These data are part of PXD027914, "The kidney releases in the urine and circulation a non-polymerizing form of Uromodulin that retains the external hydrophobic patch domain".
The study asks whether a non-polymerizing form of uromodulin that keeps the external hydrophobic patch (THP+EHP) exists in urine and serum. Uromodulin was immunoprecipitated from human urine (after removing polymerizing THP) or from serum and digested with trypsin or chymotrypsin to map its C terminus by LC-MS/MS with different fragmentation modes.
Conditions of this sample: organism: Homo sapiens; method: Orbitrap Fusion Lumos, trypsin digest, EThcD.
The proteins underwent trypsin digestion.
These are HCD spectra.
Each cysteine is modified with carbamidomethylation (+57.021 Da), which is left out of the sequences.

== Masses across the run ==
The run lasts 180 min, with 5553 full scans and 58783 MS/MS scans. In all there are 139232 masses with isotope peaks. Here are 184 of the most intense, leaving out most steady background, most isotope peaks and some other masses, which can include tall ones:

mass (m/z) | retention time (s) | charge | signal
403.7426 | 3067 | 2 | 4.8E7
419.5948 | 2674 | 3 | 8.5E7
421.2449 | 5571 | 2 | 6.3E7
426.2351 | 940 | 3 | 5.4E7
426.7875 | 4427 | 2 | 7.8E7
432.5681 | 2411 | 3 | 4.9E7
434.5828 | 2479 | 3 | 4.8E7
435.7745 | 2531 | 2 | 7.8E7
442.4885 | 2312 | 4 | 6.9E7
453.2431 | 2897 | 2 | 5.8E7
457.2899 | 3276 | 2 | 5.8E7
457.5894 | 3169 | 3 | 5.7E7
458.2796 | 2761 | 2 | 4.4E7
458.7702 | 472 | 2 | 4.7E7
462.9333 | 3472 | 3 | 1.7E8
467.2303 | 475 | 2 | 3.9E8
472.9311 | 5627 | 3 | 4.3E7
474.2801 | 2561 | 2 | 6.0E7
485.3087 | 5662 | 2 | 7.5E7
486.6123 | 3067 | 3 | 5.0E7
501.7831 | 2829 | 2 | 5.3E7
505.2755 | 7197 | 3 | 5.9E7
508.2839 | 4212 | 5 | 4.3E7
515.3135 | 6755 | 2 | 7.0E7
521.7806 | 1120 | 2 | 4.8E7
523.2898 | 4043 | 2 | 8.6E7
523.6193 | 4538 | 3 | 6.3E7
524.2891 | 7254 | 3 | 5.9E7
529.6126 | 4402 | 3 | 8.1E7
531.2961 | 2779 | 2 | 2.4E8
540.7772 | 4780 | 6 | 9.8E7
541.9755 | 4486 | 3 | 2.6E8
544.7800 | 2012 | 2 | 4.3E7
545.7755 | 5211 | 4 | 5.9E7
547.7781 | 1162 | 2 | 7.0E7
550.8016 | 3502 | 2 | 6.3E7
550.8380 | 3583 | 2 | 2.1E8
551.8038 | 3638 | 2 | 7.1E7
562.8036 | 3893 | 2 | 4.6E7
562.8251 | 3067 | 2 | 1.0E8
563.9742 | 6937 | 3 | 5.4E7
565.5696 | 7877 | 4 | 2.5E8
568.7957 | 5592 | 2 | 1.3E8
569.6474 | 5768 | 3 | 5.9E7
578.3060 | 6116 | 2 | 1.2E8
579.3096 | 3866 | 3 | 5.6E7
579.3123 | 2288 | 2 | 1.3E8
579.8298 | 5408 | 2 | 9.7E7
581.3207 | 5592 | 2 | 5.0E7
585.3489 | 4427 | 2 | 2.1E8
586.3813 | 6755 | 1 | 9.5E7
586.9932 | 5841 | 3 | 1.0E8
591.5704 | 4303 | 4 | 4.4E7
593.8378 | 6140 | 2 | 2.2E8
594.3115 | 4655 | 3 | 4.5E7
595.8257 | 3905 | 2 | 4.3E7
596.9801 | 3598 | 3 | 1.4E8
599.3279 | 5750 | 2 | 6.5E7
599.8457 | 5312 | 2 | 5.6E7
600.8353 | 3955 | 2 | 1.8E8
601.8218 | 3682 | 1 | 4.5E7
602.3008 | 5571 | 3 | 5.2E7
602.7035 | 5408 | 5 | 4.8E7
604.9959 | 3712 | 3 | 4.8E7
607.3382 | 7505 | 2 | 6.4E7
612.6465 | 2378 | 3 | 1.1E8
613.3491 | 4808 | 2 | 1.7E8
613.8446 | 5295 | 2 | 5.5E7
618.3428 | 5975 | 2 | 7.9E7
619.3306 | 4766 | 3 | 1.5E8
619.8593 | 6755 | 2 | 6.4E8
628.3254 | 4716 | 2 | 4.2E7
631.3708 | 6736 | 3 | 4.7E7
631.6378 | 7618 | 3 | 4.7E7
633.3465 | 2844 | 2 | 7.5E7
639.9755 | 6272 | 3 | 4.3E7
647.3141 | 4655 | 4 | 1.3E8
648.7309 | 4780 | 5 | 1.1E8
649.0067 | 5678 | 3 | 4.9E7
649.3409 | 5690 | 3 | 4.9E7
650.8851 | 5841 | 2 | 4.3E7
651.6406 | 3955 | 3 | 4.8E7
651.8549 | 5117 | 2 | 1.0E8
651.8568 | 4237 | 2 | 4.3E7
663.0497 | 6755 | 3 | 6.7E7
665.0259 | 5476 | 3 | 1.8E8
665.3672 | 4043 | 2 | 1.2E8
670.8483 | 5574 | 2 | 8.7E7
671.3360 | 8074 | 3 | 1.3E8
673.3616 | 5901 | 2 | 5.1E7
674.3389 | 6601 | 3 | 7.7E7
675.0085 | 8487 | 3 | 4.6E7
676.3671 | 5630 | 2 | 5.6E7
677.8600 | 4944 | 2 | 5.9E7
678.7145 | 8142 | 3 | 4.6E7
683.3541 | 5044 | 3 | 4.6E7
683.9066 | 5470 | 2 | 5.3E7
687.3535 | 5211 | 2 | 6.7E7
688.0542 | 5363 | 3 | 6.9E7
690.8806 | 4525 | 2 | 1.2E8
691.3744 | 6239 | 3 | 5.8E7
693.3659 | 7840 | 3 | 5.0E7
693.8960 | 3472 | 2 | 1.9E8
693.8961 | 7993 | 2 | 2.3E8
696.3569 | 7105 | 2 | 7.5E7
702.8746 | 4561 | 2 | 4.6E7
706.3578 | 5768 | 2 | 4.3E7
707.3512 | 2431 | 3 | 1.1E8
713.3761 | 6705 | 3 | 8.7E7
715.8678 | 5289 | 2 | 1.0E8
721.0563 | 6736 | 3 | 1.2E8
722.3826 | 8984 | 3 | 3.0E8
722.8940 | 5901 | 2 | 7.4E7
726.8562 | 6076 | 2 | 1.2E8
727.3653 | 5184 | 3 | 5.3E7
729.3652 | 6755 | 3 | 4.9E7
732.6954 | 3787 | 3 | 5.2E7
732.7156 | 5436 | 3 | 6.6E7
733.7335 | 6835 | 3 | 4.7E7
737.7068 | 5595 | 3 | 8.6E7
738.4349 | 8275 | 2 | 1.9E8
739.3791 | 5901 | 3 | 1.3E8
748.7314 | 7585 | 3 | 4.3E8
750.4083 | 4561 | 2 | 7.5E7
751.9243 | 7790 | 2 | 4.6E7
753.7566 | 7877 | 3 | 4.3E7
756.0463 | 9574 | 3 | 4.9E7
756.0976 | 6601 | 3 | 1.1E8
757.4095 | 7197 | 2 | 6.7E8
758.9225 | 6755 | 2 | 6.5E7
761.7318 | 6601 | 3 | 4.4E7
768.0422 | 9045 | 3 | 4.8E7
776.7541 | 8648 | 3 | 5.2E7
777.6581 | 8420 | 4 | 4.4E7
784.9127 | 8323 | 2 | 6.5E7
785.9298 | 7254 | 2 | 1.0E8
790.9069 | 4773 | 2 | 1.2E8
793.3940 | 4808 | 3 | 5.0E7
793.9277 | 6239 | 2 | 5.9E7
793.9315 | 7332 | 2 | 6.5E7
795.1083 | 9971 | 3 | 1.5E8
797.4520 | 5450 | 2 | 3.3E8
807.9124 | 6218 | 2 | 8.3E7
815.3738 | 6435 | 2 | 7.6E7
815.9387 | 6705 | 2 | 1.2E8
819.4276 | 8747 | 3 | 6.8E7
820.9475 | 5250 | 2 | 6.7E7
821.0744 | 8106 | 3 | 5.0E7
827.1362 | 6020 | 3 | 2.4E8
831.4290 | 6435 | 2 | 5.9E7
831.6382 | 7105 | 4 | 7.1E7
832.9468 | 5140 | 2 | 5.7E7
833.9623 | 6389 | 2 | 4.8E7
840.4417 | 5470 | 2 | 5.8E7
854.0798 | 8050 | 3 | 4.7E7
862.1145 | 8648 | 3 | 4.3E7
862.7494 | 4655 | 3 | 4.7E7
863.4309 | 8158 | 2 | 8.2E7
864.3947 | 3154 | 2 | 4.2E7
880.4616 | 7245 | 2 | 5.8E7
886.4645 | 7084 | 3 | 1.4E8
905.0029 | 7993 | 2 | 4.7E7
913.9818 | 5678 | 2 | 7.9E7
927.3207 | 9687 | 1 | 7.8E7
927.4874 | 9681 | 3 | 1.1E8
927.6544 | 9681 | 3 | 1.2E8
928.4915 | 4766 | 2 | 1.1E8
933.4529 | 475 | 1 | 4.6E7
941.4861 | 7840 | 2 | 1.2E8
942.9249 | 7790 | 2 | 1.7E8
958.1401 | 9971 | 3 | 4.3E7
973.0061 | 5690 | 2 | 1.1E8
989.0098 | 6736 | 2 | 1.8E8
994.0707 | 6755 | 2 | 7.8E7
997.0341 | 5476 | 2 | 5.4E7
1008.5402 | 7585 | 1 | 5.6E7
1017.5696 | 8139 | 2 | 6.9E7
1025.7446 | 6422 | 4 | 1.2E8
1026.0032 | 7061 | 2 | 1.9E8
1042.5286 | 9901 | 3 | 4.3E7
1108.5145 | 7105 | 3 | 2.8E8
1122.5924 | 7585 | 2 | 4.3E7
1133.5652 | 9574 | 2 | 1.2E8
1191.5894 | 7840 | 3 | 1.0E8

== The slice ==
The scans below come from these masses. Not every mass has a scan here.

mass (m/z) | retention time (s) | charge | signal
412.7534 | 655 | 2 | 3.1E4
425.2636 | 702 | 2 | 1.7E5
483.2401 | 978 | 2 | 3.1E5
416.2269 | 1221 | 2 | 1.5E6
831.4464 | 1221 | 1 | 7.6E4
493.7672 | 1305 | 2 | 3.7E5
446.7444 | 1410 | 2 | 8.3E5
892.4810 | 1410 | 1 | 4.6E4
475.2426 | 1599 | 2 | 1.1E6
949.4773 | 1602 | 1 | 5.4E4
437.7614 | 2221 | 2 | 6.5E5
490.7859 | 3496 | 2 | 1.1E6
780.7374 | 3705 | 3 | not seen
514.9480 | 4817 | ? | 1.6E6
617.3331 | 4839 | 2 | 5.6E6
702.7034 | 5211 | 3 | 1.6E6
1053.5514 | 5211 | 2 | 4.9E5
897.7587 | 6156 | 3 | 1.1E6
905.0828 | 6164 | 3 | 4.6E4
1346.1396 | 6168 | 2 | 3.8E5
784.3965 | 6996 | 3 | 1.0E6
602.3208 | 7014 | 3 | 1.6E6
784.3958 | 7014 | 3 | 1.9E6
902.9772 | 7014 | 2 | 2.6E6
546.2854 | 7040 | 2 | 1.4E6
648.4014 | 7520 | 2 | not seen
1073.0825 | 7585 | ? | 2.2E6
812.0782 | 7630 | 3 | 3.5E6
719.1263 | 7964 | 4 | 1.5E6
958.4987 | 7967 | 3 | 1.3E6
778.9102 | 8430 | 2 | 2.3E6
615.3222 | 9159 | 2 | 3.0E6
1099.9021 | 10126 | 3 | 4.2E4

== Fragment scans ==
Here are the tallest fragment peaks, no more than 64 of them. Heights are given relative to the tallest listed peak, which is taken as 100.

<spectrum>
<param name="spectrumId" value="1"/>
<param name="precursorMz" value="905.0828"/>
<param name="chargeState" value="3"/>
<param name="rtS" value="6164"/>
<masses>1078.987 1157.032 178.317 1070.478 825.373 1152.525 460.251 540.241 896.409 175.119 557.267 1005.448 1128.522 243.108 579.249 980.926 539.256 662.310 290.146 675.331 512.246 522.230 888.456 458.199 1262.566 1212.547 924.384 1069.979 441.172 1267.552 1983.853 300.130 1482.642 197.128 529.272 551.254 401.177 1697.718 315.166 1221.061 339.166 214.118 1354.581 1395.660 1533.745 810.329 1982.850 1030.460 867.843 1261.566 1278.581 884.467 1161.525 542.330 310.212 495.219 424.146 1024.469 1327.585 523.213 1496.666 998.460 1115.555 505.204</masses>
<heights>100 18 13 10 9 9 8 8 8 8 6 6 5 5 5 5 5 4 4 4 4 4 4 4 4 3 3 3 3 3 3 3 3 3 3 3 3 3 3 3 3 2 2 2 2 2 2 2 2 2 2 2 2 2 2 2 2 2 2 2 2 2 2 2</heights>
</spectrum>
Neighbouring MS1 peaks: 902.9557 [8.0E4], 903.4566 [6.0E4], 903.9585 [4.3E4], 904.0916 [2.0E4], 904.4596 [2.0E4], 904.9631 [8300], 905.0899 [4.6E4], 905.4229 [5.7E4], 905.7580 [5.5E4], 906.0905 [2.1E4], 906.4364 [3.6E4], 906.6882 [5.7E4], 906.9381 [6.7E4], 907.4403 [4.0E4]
Marked peaks: 175.12 is y1 +R, 290.15 is y2 +D, 460.25 is y4 +AV, 662.31 is y6 +SD, 825.37 is y7 +Y, 896.41 is y8 +A, 1024.47 is y9 +Q, 1152.53 is y11 +AG, 1267.55 is y12 +D, 1354.58 is y13 +S, 1482.64 is y14 +Q, 810.33 is y15++ +D(+21.98), 867.84 is y16++ +D, 924.38 is y17++ +L, 980.93 is y18++ +I, 1030.46 is y19++ +V, 1078.99 is y20++ +P, 1128.52 is y21++ +V, 1157.03 is y22++ +G, 1221.06 is y23++ +Q, 401.18 is b4, 458.20 is b5 +G, 557.27 is b6 +V, 1069.98 is y20-H2O++, 1070.48 is y20-NH3++, 1212.55 is y23-NH3++, 441.17 is b5-NH3, 539.26 is b6-H2O, 540.24 is b6-NH3, 529.27 is a6, 197.13 is int. VP, 243.11 is int. NQ, 300.13 is int. NQG, 310.21 is int. PVI, 675.33 is int. PVILDD(+21.98)
Match: ASNQGVPVILDDQSDAGQAYSDAVDR with a sodium ion in place of a proton (+21.982 Da) (unlocalised)
Assignment confidence: fairly confident

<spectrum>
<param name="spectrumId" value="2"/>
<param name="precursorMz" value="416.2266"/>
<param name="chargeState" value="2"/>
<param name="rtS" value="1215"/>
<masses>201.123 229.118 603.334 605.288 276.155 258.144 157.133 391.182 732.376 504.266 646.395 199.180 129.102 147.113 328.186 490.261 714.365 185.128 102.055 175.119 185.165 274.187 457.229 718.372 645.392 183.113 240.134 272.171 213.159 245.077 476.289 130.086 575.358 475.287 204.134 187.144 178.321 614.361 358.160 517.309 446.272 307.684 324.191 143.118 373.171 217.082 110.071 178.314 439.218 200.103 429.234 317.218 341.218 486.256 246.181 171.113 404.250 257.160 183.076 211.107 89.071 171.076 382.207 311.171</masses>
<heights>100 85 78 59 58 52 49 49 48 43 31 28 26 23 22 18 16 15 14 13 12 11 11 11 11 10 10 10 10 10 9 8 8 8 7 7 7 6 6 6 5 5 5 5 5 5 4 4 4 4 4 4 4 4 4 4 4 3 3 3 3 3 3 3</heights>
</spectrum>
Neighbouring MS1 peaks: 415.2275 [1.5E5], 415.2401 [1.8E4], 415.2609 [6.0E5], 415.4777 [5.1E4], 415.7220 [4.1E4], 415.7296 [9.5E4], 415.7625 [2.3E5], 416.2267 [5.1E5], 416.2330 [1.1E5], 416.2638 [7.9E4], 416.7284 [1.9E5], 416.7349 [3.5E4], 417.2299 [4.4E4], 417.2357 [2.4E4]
Marked peaks: 147.11 is y1 +K, 276.16 is y2 +E, 391.18 is y3 +D, 504.27 is y4 +L, 603.33 is y5 +V, 732.38 is y6 +E, 229.12 is b2 +VE, 328.19 is b3 +V, 129.10 is y1-H2O, 130.09 is y1-NH3, 258.14 is y2-H2O, 373.17 is y3-H2O, 486.26 is y4-H2O, 714.37 is y6-H2O, 211.11 is b2-H2O, 201.12 is a2, 185.17 is int. VL-CO, 213.16 is int. VL, 217.08 is int. DE-CO, 245.08 is int. DE, 358.16 is int. LDE, 457.23 is int. EVLD, 102.06 is Imm-E
Match: VEVLDEK
Assignment confidence: confident

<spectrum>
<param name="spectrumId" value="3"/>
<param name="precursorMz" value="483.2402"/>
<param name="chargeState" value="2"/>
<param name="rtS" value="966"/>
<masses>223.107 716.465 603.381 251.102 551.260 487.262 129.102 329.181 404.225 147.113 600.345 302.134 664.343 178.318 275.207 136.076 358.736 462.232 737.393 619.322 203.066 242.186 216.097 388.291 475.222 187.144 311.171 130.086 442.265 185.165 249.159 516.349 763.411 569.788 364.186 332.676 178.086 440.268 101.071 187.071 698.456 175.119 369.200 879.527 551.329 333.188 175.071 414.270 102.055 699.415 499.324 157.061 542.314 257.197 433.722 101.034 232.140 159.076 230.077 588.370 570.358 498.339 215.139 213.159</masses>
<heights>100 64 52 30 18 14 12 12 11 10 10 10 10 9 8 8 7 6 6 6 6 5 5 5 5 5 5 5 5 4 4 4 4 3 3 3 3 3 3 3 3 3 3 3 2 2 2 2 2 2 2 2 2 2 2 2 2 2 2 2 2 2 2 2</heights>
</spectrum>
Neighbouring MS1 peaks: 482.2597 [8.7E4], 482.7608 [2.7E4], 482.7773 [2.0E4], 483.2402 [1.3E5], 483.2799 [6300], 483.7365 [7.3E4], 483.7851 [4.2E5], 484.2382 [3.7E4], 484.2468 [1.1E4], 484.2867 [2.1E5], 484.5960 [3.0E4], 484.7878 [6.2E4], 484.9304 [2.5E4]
Marked peaks: 175.12 is y1 +R, 232.14 is y2 +G, 333.19 is y3 +T, 404.23 is y4 +A, 551.26 is y5 +M(+15.99), 664.34 is y6 +I, 332.68 is y6++, 763.41 is y7 +V, 203.07 is b2 +SD, 302.13 is b3 +V, 487.26 is y5-CH4SO, 600.35 is y6-CH4SO, 699.42 is y7-CH4SO, 175.07 is a2
Match: SDVIM(+15.99)ATGR
Assignment confidence: fairly confident
Probable second peptide in the scan: SYISQLKK (2+, m/z 483.78): 147.11 is y1, 251.10 is b2, 275.21 is y2, 364.19 is b3, 388.29 is y3, 516.35 is y4, 603.38 is y5, 716.47 is y6, 879.53 is y7

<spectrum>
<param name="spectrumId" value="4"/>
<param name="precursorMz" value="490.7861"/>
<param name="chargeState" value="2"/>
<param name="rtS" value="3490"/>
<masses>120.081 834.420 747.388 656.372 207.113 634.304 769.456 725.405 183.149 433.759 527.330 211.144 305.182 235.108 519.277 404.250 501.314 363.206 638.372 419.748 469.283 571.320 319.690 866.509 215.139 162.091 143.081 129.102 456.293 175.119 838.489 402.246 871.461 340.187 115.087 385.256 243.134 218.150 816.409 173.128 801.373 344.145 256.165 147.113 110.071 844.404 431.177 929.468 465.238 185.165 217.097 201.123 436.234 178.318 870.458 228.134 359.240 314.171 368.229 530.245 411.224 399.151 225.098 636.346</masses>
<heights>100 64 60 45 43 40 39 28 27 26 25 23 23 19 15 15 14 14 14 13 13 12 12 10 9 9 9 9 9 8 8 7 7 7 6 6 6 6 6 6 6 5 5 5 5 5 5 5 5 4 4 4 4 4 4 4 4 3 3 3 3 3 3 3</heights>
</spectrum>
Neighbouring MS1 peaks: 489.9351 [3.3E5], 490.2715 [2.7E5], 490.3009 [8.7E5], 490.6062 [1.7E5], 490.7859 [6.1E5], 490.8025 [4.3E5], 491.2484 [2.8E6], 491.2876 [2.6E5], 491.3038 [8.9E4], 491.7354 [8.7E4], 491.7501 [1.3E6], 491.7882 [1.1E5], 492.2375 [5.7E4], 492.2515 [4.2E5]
Marked peaks: 175.12 is y1 +R, 402.25 is y3 +QV, 501.31 is y4 +V, 638.37 is y5 +H, 319.69 is y5++, 725.41 is y6 +S, 363.21 is y6++, 838.49 is y7 +L, 419.75 is y7++, 143.08 is b1 +(+43.01)-V, 256.17 is b2 +L, 115.09 is a1, 110.07 is Imm-H
Match: (+43.01)-VLSHVQVR
Assignment confidence: leaning

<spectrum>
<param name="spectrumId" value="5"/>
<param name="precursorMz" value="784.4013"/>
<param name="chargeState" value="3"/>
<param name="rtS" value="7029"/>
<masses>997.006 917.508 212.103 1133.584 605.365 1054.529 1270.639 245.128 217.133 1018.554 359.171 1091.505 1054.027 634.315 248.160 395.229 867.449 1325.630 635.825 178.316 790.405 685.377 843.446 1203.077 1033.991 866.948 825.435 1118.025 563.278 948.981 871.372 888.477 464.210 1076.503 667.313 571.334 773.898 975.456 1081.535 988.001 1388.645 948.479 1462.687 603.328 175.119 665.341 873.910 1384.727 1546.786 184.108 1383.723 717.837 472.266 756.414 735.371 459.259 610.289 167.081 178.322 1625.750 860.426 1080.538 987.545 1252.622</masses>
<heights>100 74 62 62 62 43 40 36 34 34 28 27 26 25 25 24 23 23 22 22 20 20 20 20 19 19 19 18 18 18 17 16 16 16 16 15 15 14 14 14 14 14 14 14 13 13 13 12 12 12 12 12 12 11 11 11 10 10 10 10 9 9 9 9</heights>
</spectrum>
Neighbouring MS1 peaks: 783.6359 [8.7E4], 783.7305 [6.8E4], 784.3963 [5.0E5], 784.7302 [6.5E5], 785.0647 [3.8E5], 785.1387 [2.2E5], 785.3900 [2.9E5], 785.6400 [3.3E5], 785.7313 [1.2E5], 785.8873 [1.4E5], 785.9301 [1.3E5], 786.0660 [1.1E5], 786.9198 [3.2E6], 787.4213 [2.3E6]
Marked peaks: 248.16 is y2 +TK, 395.23 is y3 +F, 605.37 is y5 +PL, 917.51 is y8 +PSQ, 459.26 is y8++, 1018.55 is y9 +T, 1133.58 is y10 +D, 1270.64 is y11 +H, 635.83 is y11++, 1383.72 is y12 +L, 1546.79 is y13 +Y, 773.90 is y13++, 866.95 is y15++ +SV, 948.48 is y16++ +Y, 997.01 is y17++ +P, 1054.03 is y18++ +N, 735.37 is y19+++ +P, 245.13 is b2 +FP, 359.17 is b3 +N, 1081.54 is b9, 667.31 is b11++ +HD, 717.84 is b12++ +T, 873.91 is b15++ +PSQ, 1252.62 is y11-H2O, 988.00 is y17-H2O++, 217.13 is a2, 184.11 is int. PN-CO, 212.10 is int. PN, 610.29 is int. PYSVY, 867.45 is y15++ 13C, 948.98 is y16++ 13C, 1054.53 is y18++ 13C, 1384.73 is y12 13C
Match: FPNPYSVYLHDTPSQPLFTK
Assignment confidence: fairly confident

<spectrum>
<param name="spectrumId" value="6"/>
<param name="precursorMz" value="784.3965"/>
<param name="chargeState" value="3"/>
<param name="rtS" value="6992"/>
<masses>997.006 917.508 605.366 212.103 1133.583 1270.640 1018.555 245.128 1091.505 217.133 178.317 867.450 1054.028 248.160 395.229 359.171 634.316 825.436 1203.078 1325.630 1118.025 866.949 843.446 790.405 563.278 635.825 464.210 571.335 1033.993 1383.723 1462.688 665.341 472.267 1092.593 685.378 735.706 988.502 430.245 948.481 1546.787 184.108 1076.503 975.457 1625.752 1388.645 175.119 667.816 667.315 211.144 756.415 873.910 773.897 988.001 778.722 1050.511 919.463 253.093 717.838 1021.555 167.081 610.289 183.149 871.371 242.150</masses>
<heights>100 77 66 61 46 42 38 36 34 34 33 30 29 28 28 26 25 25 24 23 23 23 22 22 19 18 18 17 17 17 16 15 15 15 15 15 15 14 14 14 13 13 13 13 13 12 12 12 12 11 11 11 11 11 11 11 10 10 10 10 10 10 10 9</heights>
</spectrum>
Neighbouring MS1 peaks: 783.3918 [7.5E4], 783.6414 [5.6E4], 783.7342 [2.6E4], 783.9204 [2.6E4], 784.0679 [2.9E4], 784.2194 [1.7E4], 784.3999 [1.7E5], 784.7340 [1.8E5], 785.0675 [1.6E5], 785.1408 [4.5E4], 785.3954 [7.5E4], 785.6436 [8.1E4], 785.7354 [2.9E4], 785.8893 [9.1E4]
The same precursor as scan 5. Shared peaks include scan 5's y11++, y12, y13, y13++, y15++, y16++, y17++ and y18++.
Marked peaks: 248.16 is y2 +TK, 395.23 is y3 +F, 605.37 is y5 +PL, 917.51 is y8 +PSQ, 1018.56 is y9 +T, 1133.58 is y10 +D, 1270.64 is y11 +H, 635.83 is y11++, 1383.72 is y12 +L, 1546.79 is y13 +Y, 773.90 is y13++, 866.95 is y15++ +SV, 948.48 is y16++ +Y, 997.01 is y17++ +P, 1054.03 is y18++ +N, 245.13 is b2 +FP, 359.17 is b3 +N, 667.32 is b11++, 717.84 is b12++ +T, 873.91 is b15++ +PSQ, 988.00 is y17-H2O++, 988.50 is y17-NH3++, 217.13 is a2, 778.72 is precursor-NH3+++, 183.15 is int. PL-CO, 184.11 is int. PN-CO, 211.14 is int. PL, 212.10 is int. PN, 253.09 is int. HD, 610.29 is int. PYSVY, 667.82 is b11++ 13C, 867.45 is y15++ 13C
Match: FPNPYSVYLHDTPSQPLFTK
Assignment confidence: confident

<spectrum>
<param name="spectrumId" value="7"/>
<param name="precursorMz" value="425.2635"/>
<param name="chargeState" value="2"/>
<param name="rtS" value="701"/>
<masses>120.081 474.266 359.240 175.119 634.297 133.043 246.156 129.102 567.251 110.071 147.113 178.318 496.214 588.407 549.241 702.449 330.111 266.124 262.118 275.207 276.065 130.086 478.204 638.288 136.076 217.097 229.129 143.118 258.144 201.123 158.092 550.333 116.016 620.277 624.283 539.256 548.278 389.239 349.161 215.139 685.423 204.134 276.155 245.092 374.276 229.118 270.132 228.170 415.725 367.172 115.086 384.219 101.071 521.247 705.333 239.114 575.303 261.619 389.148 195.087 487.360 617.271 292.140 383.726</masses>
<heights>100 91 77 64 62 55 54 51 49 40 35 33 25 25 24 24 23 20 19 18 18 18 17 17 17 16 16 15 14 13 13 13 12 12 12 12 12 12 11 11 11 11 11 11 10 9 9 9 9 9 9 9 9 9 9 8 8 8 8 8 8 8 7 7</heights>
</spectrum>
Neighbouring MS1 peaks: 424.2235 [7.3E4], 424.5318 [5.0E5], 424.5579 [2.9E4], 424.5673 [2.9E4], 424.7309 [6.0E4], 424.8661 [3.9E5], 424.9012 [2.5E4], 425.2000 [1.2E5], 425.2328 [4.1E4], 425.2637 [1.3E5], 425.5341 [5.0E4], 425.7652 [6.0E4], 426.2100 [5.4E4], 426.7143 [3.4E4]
Marked peaks: 147.11 is y1 +K, 275.21 is y2 +K, 374.28 is y3 +V, 487.36 is y4 +L, 588.41 is y5 +T, 702.45 is y6 +N, 262.12 is b2 +FN, 129.10 is y1-H2O, 130.09 is y1-NH3, 685.42 is y6-NH3, 245.09 is b2-NH3, 120.08 is Imm-F
Match: FNTLVKK
Assignment confidence: confident
Probable second peptide in the scan: AGHTEAACDLAR (3+, m/z 424.53): 175.12 is y1, 246.16 is y2, 266.12 is b3, 359.24 is y3, 367.17 is b4, 474.27 is y4, 496.21 is b5, 567.25 is b6, 634.30 is y5, 638.29 is b7, 705.33 is y6

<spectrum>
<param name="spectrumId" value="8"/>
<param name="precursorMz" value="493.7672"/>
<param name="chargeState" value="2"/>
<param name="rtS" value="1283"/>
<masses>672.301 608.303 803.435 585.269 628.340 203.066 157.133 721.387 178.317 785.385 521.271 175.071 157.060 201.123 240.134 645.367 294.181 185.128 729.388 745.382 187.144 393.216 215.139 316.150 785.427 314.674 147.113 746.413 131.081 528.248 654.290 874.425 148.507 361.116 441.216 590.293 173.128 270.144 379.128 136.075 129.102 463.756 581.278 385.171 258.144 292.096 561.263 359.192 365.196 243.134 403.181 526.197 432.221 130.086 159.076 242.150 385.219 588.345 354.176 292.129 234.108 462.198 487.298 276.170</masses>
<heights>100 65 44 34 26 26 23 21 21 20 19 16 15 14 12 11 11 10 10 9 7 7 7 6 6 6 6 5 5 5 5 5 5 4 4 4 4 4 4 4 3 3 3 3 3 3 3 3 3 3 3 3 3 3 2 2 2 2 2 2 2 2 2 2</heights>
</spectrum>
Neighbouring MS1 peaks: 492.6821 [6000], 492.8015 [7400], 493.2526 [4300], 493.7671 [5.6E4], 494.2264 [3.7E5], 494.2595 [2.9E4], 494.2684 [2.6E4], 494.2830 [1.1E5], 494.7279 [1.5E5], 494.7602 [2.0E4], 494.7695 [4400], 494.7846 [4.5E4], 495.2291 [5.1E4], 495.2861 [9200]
Marked peaks: none
Match: no confident match

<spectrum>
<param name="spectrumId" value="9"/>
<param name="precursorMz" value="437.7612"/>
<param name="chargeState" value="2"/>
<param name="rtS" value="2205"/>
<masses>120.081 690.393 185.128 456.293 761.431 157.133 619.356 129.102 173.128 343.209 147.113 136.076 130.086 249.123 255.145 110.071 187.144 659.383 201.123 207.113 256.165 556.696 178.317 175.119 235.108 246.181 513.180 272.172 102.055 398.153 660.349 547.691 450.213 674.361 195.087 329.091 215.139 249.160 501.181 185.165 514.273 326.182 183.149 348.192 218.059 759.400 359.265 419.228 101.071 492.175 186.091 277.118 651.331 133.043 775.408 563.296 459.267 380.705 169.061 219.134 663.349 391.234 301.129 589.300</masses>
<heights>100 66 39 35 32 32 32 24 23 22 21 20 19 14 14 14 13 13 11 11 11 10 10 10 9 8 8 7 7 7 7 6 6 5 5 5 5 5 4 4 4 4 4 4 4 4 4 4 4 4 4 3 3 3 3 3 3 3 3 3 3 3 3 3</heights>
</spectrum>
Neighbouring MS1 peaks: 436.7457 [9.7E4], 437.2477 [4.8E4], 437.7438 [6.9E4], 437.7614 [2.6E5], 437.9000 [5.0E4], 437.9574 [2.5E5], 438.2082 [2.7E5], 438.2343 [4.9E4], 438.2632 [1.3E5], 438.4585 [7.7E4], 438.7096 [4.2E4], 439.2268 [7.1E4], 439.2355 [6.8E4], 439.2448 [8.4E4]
Marked peaks: 175.12 is y1 +R, 272.17 is y2 +P, 343.21 is y3 +A, 456.29 is y4 +I, 619.36 is y5 +Y, 690.39 is y6 +A, 761.43 is y7 +A, 185.13 is b2 +LA, 256.17 is b3 +A, 419.23 is b4 +Y, 255.15 is y2-NH3, 326.18 is y3-NH3, 157.13 is a2, 391.23 is a4, 207.11 is int. AY-CO, 235.11 is int. AY, 348.19 is int. AYI, 136.08 is Imm-Y
Match: LAAYIAPR
Assignment confidence: confident

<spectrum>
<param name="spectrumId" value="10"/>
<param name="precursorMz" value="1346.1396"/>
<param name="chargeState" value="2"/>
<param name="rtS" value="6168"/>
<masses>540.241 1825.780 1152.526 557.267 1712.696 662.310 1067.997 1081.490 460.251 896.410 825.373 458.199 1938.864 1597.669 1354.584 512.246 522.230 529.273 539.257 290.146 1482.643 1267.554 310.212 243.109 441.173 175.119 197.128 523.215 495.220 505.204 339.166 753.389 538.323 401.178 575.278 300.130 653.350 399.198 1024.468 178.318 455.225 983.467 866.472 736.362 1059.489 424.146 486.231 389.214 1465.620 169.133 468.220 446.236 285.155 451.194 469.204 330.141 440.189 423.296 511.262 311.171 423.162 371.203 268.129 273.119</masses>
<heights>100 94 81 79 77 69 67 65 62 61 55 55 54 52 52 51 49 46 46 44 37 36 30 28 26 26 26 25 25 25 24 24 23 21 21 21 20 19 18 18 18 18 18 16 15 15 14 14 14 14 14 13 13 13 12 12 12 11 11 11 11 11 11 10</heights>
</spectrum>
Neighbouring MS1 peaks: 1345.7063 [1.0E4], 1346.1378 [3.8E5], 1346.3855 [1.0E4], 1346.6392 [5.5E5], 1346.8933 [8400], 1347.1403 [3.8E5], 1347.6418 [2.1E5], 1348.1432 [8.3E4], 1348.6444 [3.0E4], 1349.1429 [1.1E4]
Against scan 1, the neutral mass is about 21.96 Da lighter. The peaks in common include scan 1's y6, y7, y8, y9, y11, y12, y13 and y14. Shifted by that mass, divided by the ion's charge: scan 1's y20++ to 1068.00.
Marked peaks: 175.12 is y1 +R, 290.15 is y2 +D, 389.21 is y3 +V, 460.25 is y4 +A, 575.28 is y5 +D, 662.31 is y6 +S, 825.37 is y7 +Y, 896.41 is y8 +A, 1024.47 is y9 +Q, 1081.49 is y10 +G, 1152.53 is y11 +A, 1267.55 is y12 +D, 1354.58 is y13 +S, 1482.64 is y14 +Q, 1597.67 is y15 +D, 1712.70 is y16 +D, 1825.78 is y17 +L, 1938.86 is y18 +I, 1068.00 is y20++ +PV, 273.12 is b3 +ASN, 401.18 is b4 +Q, 458.20 is b5 +G, 557.27 is b6 +V, 753.39 is b8 +PV, 866.47 is b9 +I, 371.20 is y3-H2O, 1465.62 is y14-NH3, 1059.49 is y20-NH3++, 440.19 is b5-H2O, 441.17 is b5-NH3, 539.26 is b6-H2O, 540.24 is b6-NH3, 736.36 is b8-NH3, 529.27 is a6, 169.13 is int. VP-CO, 197.13 is int. VP, 243.11 is int. NQ, 285.16 is int. QGV, 300.13 is int. NQG, 310.21 is int. PVI, 330.14 is int. SNQ, 399.20 is int. NQGV, 423.30 is int. PVIL, 538.32 is int. PVILD, 653.35 is int. PVILDD
Match: ASNQGVPVILDDQSDAGQAYSDAVDR
Assignment confidence: fairly confident

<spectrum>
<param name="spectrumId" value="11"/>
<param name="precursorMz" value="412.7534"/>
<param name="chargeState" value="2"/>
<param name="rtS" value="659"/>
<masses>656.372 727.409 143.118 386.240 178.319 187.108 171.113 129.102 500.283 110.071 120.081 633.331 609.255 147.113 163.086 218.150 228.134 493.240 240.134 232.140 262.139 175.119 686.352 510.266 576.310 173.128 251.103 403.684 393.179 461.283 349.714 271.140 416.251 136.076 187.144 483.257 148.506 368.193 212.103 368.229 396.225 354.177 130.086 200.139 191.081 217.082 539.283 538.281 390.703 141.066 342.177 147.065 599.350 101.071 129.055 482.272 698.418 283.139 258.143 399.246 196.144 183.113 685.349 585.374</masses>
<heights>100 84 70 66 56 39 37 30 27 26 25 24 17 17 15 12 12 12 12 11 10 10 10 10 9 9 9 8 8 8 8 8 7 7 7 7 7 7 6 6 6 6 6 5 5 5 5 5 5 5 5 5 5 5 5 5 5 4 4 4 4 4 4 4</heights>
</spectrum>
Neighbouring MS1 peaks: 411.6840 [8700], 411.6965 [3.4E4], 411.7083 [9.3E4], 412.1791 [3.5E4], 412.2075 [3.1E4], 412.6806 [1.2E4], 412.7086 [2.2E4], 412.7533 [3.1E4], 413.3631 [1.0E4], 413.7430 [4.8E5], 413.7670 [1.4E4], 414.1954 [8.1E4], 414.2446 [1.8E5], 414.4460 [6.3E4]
Marked peaks: 147.11 is y1 +K, 218.15 is y2 +A, 386.24 is y4 +PA, 585.37 is y6 +AK, 240.13 is b3 +PAA, 129.10 is y1-H2O, 130.09 is y1-NH3, 200.14 is y2-H2O, 368.23 is y4-H2O
Match: PAAAKPAAK
Assignment confidence: tentative

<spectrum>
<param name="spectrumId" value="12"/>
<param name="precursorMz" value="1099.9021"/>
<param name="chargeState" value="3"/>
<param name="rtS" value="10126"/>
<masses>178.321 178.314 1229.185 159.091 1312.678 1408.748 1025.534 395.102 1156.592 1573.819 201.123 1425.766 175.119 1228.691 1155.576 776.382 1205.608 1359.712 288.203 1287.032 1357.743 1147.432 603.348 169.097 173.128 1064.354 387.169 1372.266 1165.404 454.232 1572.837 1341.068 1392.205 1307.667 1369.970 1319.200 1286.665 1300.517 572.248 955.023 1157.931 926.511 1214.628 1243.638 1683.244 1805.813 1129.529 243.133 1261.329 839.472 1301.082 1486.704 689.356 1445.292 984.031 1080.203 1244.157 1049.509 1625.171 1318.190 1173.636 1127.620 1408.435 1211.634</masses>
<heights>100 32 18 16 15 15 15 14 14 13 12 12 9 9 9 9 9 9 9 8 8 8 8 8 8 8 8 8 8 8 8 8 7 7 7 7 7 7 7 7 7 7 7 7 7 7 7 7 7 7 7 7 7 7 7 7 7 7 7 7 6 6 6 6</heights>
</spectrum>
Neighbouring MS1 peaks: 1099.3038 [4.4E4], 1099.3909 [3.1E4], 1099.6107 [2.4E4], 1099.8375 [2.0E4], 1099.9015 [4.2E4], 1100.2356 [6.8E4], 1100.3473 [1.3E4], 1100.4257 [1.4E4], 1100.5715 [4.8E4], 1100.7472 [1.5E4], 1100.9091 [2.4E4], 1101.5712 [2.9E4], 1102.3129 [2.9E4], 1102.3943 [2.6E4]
Marked peaks: 175.12 is y1 +R, 288.20 is y2 +L, 603.35 is y5 +SLD, 839.47 is y7 +VH, 1025.53 is y9 +AD, 1211.63 is y11 +SV, 1312.68 is y12 +T, 1425.77 is y13 +L, 1572.84 is y14 +F, 1155.58 is y21++, 1318.19 is y24++ +LLV, 776.38 is b7, 1408.75 is y13-NH3
Match: DGVDYLLLVATYLDSSFLTSVADVHSLDLR
Assignment confidence: fairly confident

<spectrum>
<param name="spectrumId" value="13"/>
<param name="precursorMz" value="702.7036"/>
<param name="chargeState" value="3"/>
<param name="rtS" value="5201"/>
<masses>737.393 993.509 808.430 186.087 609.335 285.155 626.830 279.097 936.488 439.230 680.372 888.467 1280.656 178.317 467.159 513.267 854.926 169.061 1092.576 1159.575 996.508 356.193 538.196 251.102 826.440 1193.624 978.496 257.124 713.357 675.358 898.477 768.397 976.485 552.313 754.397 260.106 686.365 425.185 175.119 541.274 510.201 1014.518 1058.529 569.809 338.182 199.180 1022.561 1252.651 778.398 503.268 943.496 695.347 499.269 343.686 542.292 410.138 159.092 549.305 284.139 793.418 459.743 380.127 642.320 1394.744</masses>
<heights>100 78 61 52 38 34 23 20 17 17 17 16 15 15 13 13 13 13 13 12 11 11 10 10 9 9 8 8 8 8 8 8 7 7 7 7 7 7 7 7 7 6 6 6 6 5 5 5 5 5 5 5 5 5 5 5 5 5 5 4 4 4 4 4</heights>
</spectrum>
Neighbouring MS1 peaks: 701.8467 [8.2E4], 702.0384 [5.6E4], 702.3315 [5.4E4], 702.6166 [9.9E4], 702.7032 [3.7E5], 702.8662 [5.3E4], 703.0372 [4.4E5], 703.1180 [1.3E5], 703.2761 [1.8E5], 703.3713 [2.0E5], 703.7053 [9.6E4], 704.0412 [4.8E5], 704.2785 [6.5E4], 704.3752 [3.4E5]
Marked peaks: 175.12 is y1 +R, 338.18 is y2 +Y, 439.23 is y3 +T, 552.31 is y4 +L, 609.34 is y5 +G, 680.37 is y6 +A, 737.39 is y7 +G, 808.43 is y8 +A, 936.49 is y9 +Q, 993.51 is y10 +G, 1092.58 is y11 +V, 1193.62 is y12 +T, 1280.66 is y13 +S, 186.09 is b2 +GQ, 285.16 is b3 +V, 356.19 is b4 +A, 541.27 is b6 +GQ, 642.32 is b7 +T, 713.36 is b8 +A, 826.44 is b9 +L, 1014.52 is b11 +ST, 459.74 is y9-H2O++, 976.49 is y10-NH3, 169.06 is b2-NH3, 695.35 is b8-H2O, 996.51 is b11-H2O, 257.12 is int. AGQ
Match: GQVAGQTALSTVGQAGAGLTYR
Assignment confidence: confident
Probable second peptide in the scan: RQQQIYAHLNPWITDGSIHAVTMK (4+, m/z 702.62): 549.31 is y5, 686.37 is y6, 888.47 is b7, 943.50 is y9, 1058.53 is y10, 1159.58 is y11, 1252.65 is b10

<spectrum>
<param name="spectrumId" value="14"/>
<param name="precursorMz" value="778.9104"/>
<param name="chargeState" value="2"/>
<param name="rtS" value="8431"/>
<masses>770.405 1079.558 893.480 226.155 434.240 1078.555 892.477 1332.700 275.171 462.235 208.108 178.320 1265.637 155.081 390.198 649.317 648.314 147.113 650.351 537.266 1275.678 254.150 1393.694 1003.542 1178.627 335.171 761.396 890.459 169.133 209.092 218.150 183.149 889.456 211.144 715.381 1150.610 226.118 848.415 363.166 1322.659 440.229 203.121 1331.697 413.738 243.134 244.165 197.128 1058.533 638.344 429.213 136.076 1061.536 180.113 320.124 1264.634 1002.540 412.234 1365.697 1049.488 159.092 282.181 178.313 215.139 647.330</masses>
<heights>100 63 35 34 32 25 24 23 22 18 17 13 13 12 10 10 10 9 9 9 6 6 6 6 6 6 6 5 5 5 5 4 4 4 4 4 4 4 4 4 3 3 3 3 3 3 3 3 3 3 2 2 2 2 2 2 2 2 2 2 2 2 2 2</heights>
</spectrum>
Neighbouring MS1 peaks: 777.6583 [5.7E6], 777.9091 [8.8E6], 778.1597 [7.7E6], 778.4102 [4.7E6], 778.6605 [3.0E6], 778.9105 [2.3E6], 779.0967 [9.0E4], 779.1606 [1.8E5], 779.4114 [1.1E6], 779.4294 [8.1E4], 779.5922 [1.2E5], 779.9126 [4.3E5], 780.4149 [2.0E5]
Marked peaks: 147.11 is y1 +K, 218.15 is y2 +A, 275.17 is y3 +G, 390.20 is y4 +D, 537.27 is y5 +F, 650.35 is y6 +L, 892.48 is y8 +IE, 1078.56 is y9 +W, 1331.70 is y12 +GPV, 226.12 is b2 +QP, 1061.54 is y9-NH3, 208.11 is b2-H2O, 209.09 is b2-NH3, 363.17 is b4-NH3, 462.24 is b5-NH3, 647.33 is b6-H2O, 648.31 is b6-NH3, 761.40 is b7-NH3, 889.46 is b8-H2O, 1002.54 is b9-H2O, 1264.63 is b11-H2O, 155.08 is int. PG, 169.13 is int. PV-CO, 197.13 is int. PV, 215.14 is int. IE-CO, 243.13 is int. IE, 254.15 is int. GPV, 320.12 is int. FDG, 429.21 is int. WIE, 440.23 is int. GPVW, 159.09 is Imm-W
Match: QPGPVWIELFDGAK
Assignment confidence: confident

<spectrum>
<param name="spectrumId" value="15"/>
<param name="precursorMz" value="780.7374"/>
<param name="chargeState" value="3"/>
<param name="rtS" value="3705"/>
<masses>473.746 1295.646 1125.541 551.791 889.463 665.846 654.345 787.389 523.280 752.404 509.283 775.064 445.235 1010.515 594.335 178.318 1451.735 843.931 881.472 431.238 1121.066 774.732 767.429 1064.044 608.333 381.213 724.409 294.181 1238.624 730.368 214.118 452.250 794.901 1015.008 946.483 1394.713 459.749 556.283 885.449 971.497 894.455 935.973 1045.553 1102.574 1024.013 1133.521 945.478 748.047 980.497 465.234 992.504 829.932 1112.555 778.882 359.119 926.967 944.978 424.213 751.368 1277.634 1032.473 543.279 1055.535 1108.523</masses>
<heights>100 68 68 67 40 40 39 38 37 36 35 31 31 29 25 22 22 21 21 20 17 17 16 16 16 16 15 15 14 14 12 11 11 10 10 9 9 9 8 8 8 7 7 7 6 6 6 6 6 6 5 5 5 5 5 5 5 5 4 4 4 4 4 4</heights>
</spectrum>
Marked peaks: 294.18 is y2 +FK, 381.21 is y3 +S, 452.25 is y4 +A, 654.35 is y6 +TT, 767.43 is y7 +I, 881.47 is y8 +N, 1010.52 is y9 +E, 1125.54 is y10 +D, 1238.62 is y11 +I, 1295.65 is y12 +G, 1394.71 is y13 +V, 1451.74 is y14 +G, 794.90 is y15++ +H, 1064.04 is y20++, 1121.07 is y21++ +N, 214.12 is b2 +VN, 556.28 is b5 +GER, 752.40 is b7 +PV, 889.46 is b8 +H, 445.24 is b8++, 946.48 is b9 +G, 473.75 is b9++, 1045.55 is b10 +V, 523.28 is b10++, 1102.57 is b11 +G, 551.79 is b11++, 608.33 is b12++ +I, 665.85 is b13++ +D, 730.37 is b14++ +E, 787.39 is b15++ +N, 843.93 is b16++ +I, 894.46 is b17++ +T, 944.98 is b18++ +T, 980.50 is b19++ +A, 1024.01 is b20++ +S, 992.50 is y9-H2O, 1108.52 is y10-NH3, 1277.63 is y12-H2O, 1055.54 is y20-NH3++, 1112.56 is y21-NH3++, 465.23 is b9-NH3++, 543.28 is b11-NH3++, 778.88 is b15-NH3++, 885.45 is b17-H2O++, 935.97 is b18-H2O++, 971.50 is b19-H2O++, 1015.01 is b20-H2O++, 724.41 is a7, 774.73 is precursor-H2O+++, 775.06 is precursor-NH3+++, 359.12 is int. DEN, 945.48 is b18++ 13C
Match: VNGERPVHGVGIDENITTASFK
Assignment confidence: confident

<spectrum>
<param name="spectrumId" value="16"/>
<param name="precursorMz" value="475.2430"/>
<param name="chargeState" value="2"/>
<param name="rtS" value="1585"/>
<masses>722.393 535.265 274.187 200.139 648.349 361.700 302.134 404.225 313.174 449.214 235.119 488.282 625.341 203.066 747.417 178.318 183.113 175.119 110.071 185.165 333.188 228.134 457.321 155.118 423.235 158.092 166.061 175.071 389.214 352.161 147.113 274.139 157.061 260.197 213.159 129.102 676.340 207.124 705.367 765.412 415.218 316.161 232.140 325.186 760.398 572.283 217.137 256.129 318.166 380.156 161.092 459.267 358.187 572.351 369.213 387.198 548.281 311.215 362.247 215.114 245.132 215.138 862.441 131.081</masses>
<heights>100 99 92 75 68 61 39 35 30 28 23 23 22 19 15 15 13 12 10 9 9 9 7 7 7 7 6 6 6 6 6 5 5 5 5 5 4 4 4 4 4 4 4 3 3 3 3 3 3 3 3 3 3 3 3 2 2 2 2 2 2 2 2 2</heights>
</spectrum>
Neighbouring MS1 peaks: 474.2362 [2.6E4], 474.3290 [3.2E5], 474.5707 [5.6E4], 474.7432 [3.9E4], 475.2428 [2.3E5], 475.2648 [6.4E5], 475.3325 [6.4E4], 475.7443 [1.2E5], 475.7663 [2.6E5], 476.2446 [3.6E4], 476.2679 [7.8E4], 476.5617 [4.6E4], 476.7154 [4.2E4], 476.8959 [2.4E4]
Relative to scan 3, this peptide measures about 15.99 Da lighter. The peaks in common include that scan's b2, b3, y1, y2, y3 and y4. Moved by the same mass: scan 3's y5 to 535.27, y6 to 648.35, y7 to 747.42.
Marked peaks: 175.12 is y1 +R, 232.14 is y2 +G, 333.19 is y3 +T, 404.23 is y4 +A, 535.27 is y5 +M, 648.35 is y6 +I, 747.42 is y7 +V, 862.44 is y8 +D, 203.07 is b2 +SD, 302.13 is b3 +V, 415.22 is b4 +I, 158.09 is y1-NH3, 215.11 is y2-NH3, 316.16 is y3-NH3, 387.20 is y4-NH3, 175.07 is a2, 274.14 is a3
Match: SDVIMATGR
Assignment confidence: confident
Probable second peptide in the scan: NLPHVDVR (2+, m/z 475.26): 228.13 is b2, 274.19 is y2, 325.19 is b3, 389.21 is y3, 488.28 is y4, 625.34 is y5, 676.34 is b6, 722.39 is y6

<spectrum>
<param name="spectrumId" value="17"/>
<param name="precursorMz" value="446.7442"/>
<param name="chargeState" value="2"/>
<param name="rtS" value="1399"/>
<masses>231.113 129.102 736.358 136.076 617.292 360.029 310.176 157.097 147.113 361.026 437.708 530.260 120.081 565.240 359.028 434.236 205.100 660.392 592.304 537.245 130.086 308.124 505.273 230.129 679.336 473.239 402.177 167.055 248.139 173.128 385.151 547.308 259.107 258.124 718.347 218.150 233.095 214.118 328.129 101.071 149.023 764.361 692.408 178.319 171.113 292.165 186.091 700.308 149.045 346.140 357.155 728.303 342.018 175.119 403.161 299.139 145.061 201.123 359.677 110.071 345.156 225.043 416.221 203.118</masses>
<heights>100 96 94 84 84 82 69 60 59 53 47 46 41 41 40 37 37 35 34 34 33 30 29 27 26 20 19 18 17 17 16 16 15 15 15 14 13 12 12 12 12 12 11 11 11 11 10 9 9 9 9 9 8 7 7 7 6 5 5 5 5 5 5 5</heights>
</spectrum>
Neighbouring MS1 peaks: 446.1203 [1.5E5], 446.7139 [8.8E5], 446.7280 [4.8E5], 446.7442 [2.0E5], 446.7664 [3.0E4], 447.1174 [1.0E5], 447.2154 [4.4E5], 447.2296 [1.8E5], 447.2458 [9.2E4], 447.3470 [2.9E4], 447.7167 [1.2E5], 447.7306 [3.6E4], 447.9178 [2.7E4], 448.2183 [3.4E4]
Marked peaks: 147.11 is y1 +K, 218.15 is y2 +A, 547.31 is y5 +VTE, 660.39 is y6 +L, 233.10 is b2 +TM, 129.10 is y1-H2O, 130.09 is y1-NH3, 201.12 is y2-NH3, 205.10 is a2
Match: TMLVTEAK
Assignment confidence: fairly confident
Probable second peptide in the scan: QFSGYYK (2+, m/z 446.71): 310.18 is y2, 473.24 is y3, 530.26 is y4, 617.29 is y5, 764.36 is y6

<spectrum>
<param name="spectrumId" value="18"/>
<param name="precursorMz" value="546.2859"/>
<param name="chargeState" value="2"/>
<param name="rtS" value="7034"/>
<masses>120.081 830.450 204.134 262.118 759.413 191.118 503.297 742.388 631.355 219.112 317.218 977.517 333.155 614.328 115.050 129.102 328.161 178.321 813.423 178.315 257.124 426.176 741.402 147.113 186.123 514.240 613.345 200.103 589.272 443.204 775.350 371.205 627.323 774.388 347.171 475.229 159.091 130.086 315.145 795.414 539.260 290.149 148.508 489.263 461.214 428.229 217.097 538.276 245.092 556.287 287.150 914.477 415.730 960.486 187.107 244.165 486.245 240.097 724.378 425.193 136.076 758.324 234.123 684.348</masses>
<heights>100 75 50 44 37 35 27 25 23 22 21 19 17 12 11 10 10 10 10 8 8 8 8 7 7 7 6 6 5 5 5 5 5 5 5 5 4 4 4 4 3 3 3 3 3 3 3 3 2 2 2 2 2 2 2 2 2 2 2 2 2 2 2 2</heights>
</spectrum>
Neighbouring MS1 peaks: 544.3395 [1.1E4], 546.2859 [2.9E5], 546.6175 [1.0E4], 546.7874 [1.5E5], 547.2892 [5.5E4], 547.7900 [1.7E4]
Marked peaks: none
Match: unidentified

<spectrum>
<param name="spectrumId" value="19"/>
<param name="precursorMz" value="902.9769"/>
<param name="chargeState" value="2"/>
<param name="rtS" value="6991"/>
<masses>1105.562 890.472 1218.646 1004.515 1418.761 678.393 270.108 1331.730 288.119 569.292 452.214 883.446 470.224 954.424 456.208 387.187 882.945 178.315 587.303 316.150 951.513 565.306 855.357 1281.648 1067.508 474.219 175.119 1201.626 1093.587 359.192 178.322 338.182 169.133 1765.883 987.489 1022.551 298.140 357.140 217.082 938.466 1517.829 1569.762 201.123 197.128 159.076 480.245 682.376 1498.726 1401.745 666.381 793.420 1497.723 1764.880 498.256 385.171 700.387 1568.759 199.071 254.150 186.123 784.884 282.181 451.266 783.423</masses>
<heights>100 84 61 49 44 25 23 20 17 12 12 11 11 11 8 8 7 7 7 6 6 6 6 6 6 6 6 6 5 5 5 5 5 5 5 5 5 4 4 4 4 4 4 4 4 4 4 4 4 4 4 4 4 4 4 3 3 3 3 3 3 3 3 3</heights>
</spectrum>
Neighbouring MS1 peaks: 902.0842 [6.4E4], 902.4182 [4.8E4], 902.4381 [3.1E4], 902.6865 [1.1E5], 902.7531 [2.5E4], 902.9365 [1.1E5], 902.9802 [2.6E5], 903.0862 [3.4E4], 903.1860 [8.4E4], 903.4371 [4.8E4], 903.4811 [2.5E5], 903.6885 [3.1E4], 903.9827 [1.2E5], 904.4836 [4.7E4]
Marked peaks: 175.12 is y1 +R, 338.18 is y2 +Y, 451.27 is y3 +L, 565.31 is y4 +N, 678.39 is y5 +L, 793.42 is y6 +D, 890.47 is y7 +P, 1004.52 is y8 +N, 1105.56 is y9 +T, 1218.65 is y10 +L, 1331.73 is y11 +L, 1418.76 is y12 +S, 1517.83 is y13 +V, 159.08 is b2 +AS, 288.12 is b3 +E, 387.19 is b4 +V, 474.22 is b5 +S, 587.30 is b6 +L, 700.39 is b7 +L, 987.49 is y8-NH3, 1201.63 is y10-NH3, 1401.75 is y12-NH3, 270.11 is b3-H2O, 456.21 is b5-H2O, 569.29 is b6-H2O, 682.38 is b7-H2O, 783.42 is b8-H2O, 359.19 is a4, 199.07 is int. SE-H2O, 201.12 is int. SL, 217.08 is int. SE, 298.14 is int. SEV-H2O, 316.15 is int. SEV
Match: ASEVSLLTNPDLNLYR
Assignment confidence: confident

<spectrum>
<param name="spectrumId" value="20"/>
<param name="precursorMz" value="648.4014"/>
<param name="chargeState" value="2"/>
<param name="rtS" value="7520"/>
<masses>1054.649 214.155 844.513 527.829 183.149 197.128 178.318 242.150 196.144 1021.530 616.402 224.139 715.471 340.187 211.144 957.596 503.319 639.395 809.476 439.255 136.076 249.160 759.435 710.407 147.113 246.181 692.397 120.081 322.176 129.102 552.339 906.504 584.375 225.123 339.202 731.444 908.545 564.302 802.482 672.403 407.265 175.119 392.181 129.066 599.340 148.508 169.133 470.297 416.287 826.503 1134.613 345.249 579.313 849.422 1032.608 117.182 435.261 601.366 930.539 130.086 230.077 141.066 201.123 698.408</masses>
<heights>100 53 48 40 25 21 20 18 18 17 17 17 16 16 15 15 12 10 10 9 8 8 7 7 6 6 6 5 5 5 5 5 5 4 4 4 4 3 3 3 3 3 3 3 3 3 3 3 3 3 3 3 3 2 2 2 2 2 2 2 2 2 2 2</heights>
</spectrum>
Marked peaks: 147.11 is y1 +K, 246.18 is y2 +V, 345.25 is y3 +V, 416.29 is y4 +A, 503.32 is y5 +S, 616.40 is y6 +L, 715.47 is y7 +V, 844.51 is y8 +E, 957.60 is y9 +I, 1054.65 is y10 +P, 527.83 is y10++, 584.38 is y11++ +L, 242.15 is b2 +QL, 339.20 is b3 +P, 129.10 is y1-H2O, 130.09 is y1-NH3, 826.50 is y8-H2O, 470.30 is y9-H2O++, 224.14 is b2-H2O, 225.12 is b2-NH3, 322.18 is b3-NH3, 435.26 is b4-NH3, 564.30 is b5-NH3, 1032.61 is b10-H2O, 214.16 is a2, 639.40 is precursor-H2O++, 183.15 is int. LP-CO, 201.12 is int. LS, 211.14 is int. LP, 340.19 is int. PIE, 439.26 is int. PIEV, 552.34 is int. PIEVL
Match: QLPIEVLSAVVK
Assignment confidence: fairly confident
Alternatives: QLPLEVLSAVVK - doubtful
I/L variants: identical fragment masses.

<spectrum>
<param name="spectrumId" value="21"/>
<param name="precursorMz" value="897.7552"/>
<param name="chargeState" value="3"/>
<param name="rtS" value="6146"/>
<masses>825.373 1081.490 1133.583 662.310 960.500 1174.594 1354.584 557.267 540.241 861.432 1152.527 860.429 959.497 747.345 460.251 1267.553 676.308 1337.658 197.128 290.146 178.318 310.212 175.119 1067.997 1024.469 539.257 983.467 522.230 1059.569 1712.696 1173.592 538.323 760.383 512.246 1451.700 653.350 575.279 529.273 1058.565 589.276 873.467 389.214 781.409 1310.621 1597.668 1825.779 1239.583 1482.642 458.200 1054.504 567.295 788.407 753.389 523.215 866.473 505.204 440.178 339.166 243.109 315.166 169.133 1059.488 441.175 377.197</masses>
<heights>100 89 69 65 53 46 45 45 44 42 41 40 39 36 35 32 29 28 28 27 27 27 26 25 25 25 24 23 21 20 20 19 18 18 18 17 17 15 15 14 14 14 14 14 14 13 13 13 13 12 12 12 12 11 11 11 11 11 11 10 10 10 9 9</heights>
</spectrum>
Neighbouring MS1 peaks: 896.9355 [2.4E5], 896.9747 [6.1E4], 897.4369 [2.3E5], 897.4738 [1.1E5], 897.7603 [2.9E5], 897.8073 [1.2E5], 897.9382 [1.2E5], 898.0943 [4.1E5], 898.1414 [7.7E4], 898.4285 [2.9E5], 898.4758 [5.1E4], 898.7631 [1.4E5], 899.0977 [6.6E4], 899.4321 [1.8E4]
The same neutral mass as scan 10, at another charge and at about the same time. Shared peaks include that scan's y11, y12, y13, y14, y15, y16, y17 and y20++.
Marked peaks: 175.12 is y1 +R, 290.15 is y2 +D, 389.21 is y3 +V, 460.25 is y4 +A, 575.28 is y5 +D, 662.31 is y6 +S, 825.37 is y7 +Y, 1024.47 is y9 +QA, 1081.49 is y10 +G, 1152.53 is y11 +A, 1267.55 is y12 +D, 1354.58 is y13 +S, 1482.64 is y14 +Q, 1597.67 is y15 +D, 1712.70 is y16 +D, 1825.78 is y17 +L, 1068.00 is y20++ +PVI, 1310.62 is y25++, 458.20 is b5, 557.27 is b6 +V, 753.39 is b8 +PV, 866.47 is b9 +I, 1337.66 is b13, 1059.49 is y20-NH3++, 441.18 is b5-NH3, 539.26 is b6-H2O, 540.24 is b6-NH3, 529.27 is a6, 169.13 is int. VP-CO, 197.13 is int. VP, 243.11 is int. NQ, 310.21 is int. PVI, 538.32 is int. PVILD, 653.35 is int. PVILDD
Match: ASNQGVPVILDDQSDAGQAYSDAVDR
Assignment confidence: confident
Probable second peptide in the scan: GGDLNYDVVIASPDAMR (2+, m/z 896.93): 377.20 is y3, 589.28 is y5, 676.31 is y6, 747.35 is y7, 860.43 is y8, 959.50 is y9, 1058.57 is y10, 1173.59 is y11

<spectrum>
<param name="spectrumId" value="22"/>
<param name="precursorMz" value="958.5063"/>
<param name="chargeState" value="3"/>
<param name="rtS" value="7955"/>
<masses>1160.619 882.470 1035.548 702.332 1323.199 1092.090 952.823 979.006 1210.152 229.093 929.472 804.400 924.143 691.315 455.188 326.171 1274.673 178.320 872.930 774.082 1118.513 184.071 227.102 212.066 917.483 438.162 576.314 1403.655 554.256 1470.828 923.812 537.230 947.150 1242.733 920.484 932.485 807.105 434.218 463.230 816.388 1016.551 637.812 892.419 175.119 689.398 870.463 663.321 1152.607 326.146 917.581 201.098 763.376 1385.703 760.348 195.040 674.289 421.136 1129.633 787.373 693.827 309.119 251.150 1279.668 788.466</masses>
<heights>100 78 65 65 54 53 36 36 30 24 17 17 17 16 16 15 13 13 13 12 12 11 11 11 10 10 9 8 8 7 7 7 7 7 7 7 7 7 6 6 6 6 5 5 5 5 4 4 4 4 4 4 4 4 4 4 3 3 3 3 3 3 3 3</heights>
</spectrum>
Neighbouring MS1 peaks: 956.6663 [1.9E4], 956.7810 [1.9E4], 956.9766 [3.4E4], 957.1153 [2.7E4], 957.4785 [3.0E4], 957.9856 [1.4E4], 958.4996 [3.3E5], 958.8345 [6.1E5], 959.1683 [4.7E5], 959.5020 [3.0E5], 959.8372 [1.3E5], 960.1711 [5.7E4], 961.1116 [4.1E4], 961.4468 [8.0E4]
Marked peaks: 175.12 is y1 +R, 434.22 is y3 +MQ, 763.38 is y6 +VTE, 892.42 is y7 +E, 1118.51 is y9 +PE, 637.81 is y10++ +R, 1403.66 is y11 +E, 702.33 is y11++, 816.39 is y13++ +ID, 872.93 is y14++ +L, 929.47 is y15++ +L, 979.01 is y16++ +V, 1035.55 is y17++ +I, 1092.09 is y18++ +L, 1160.62 is y19++ +H, 1210.15 is y20++ +V, 1274.67 is y21++ +E, 1323.20 is y22++ +P, 882.47 is y22+++, 920.48 is y23+++ +N, 229.09 is b2 +NN, 326.15 is b3 +P, 455.19 is b4 +E, 554.26 is b5 +V, 691.32 is b6 +H, 804.40 is b7 +L, 917.48 is b8 +I, 1016.55 is b9 +V, 1129.63 is b10 +L, 1470.83 is b13 +LID, 212.07 is b2-NH3, 309.12 is b3-NH3, 438.16 is b4-NH3, 537.23 is b5-NH3, 674.29 is b6-NH3, 787.37 is b7-NH3, 201.10 is a2, 663.32 is a6, 952.82 is precursor-NH3+++, 227.10 is int. PE, 251.15 is int. HL, 326.17 is int. PEV, 463.23 is int. PEVH, 576.31 is int. PEVHL, 689.40 is int. PEVHLI
Match: NNPEVHLIVLLIDERPEEVTEMQR
Assignment confidence: fairly confident

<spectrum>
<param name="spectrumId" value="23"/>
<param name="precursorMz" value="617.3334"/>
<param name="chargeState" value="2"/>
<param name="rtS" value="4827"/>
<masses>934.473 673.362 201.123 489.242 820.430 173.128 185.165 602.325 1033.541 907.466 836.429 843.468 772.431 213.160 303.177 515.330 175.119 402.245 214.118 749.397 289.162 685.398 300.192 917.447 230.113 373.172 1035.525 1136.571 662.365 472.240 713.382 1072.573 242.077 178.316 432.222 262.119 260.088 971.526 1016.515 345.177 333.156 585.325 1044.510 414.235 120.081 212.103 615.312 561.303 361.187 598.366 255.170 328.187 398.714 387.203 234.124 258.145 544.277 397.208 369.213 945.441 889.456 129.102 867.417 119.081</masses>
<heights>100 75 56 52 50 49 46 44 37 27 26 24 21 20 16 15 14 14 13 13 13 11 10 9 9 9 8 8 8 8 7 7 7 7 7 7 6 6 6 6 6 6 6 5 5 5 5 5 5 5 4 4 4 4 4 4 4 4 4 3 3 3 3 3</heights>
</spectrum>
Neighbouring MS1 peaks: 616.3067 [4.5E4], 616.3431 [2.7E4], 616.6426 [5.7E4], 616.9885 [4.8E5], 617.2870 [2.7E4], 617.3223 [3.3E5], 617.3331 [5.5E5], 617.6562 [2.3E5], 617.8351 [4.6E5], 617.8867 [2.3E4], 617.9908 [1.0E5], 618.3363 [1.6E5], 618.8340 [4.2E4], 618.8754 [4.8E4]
Marked peaks: 175.12 is y1 +R, 303.18 is y2 +Q, 432.22 is y3 +E, 489.24 is y4 +G, 602.33 is y5 +I, 673.36 is y6 +A, 820.43 is y7 +F, 934.47 is y8 +N, 1033.54 is y9 +V, 201.12 is b2 +SL, 300.19 is b3 +V, 414.24 is b4 +N, 561.30 is b5 +F, 917.45 is y8-NH3, 1016.52 is y9-NH3, 397.21 is b4-NH3, 544.28 is b5-NH3, 615.31 is b6-NH3, 173.13 is a2, 214.12 is int. VN, 234.12 is int. NF-CO, 262.12 is int. NF, 333.16 is int. NFA, 361.19 is int. VNF, 120.08 is Imm-F
Match: SLVNFAIGEQR
Assignment confidence: confident
Probable second peptide in the scan: VLDSGLQTQASSM(+15.99)LLNR (3+, m/z 616.99): 213.16 is b2, 289.16 is y2, 328.19 is b3, 402.25 is y3, 472.24 is b5, 515.33 is y4, 585.33 is b6, 662.37 is y5, 713.38 is b7, 749.40 is y6, 836.43 is y7, 907.47 is y8, 1035.53 is y9, 1136.57 is y10

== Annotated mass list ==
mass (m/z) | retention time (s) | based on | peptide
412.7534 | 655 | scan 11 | PAAAKPAAK (uncertain)
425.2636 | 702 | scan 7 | FNTLVKK
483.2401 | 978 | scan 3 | SDVIM(+15.99)ATGR
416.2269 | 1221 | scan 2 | VEVLDEK
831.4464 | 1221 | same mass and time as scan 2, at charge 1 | VEVLDEK
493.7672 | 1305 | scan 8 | no label
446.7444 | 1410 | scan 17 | TMLVTEAK
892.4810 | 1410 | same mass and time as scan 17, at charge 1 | TMLVTEAK
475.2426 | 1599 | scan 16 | SDVIMATGR
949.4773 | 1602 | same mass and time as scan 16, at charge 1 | SDVIMATGR
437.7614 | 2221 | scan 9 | LAAYIAPR
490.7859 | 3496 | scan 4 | (+43.01)-VLSHVQVR (uncertain)
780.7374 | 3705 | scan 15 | VNGERPVHGVGIDENITTASFK
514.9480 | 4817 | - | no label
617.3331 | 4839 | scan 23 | SLVNFAIGEQR
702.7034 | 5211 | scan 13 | GQVAGQTALSTVGQAGAGLTYR
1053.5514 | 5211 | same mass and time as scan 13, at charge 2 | GQVAGQTALSTVGQAGAGLTYR
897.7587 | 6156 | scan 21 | ASNQGVPVILDDQSDAGQAYSDAVDR
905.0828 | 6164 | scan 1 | ASNQGVPVILDDQSDAGQAYSDAVDR with a sodium ion in place of a proton (+21.982 Da); the site is not settled
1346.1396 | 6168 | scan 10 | ASNQGVPVILDDQSDAGQAYSDAVDR
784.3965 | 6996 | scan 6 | FPNPYSVYLHDTPSQPLFTK
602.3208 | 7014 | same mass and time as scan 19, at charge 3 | ASEVSLLTNPDLNLYR
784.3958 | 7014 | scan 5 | FPNPYSVYLHDTPSQPLFTK
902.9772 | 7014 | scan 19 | ASEVSLLTNPDLNLYR
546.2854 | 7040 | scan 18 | no label
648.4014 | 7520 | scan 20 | QLPIEVLSAVVK
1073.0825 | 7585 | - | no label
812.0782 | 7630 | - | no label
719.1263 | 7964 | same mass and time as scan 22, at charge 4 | NNPEVHLIVLLIDERPEEVTEMQR
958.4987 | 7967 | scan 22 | NNPEVHLIVLLIDERPEEVTEMQR
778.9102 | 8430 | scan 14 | QPGPVWIELFDGAK
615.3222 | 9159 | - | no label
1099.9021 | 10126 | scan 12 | DGVDYLLLVATYLDSSFLTSVADVHSLDLR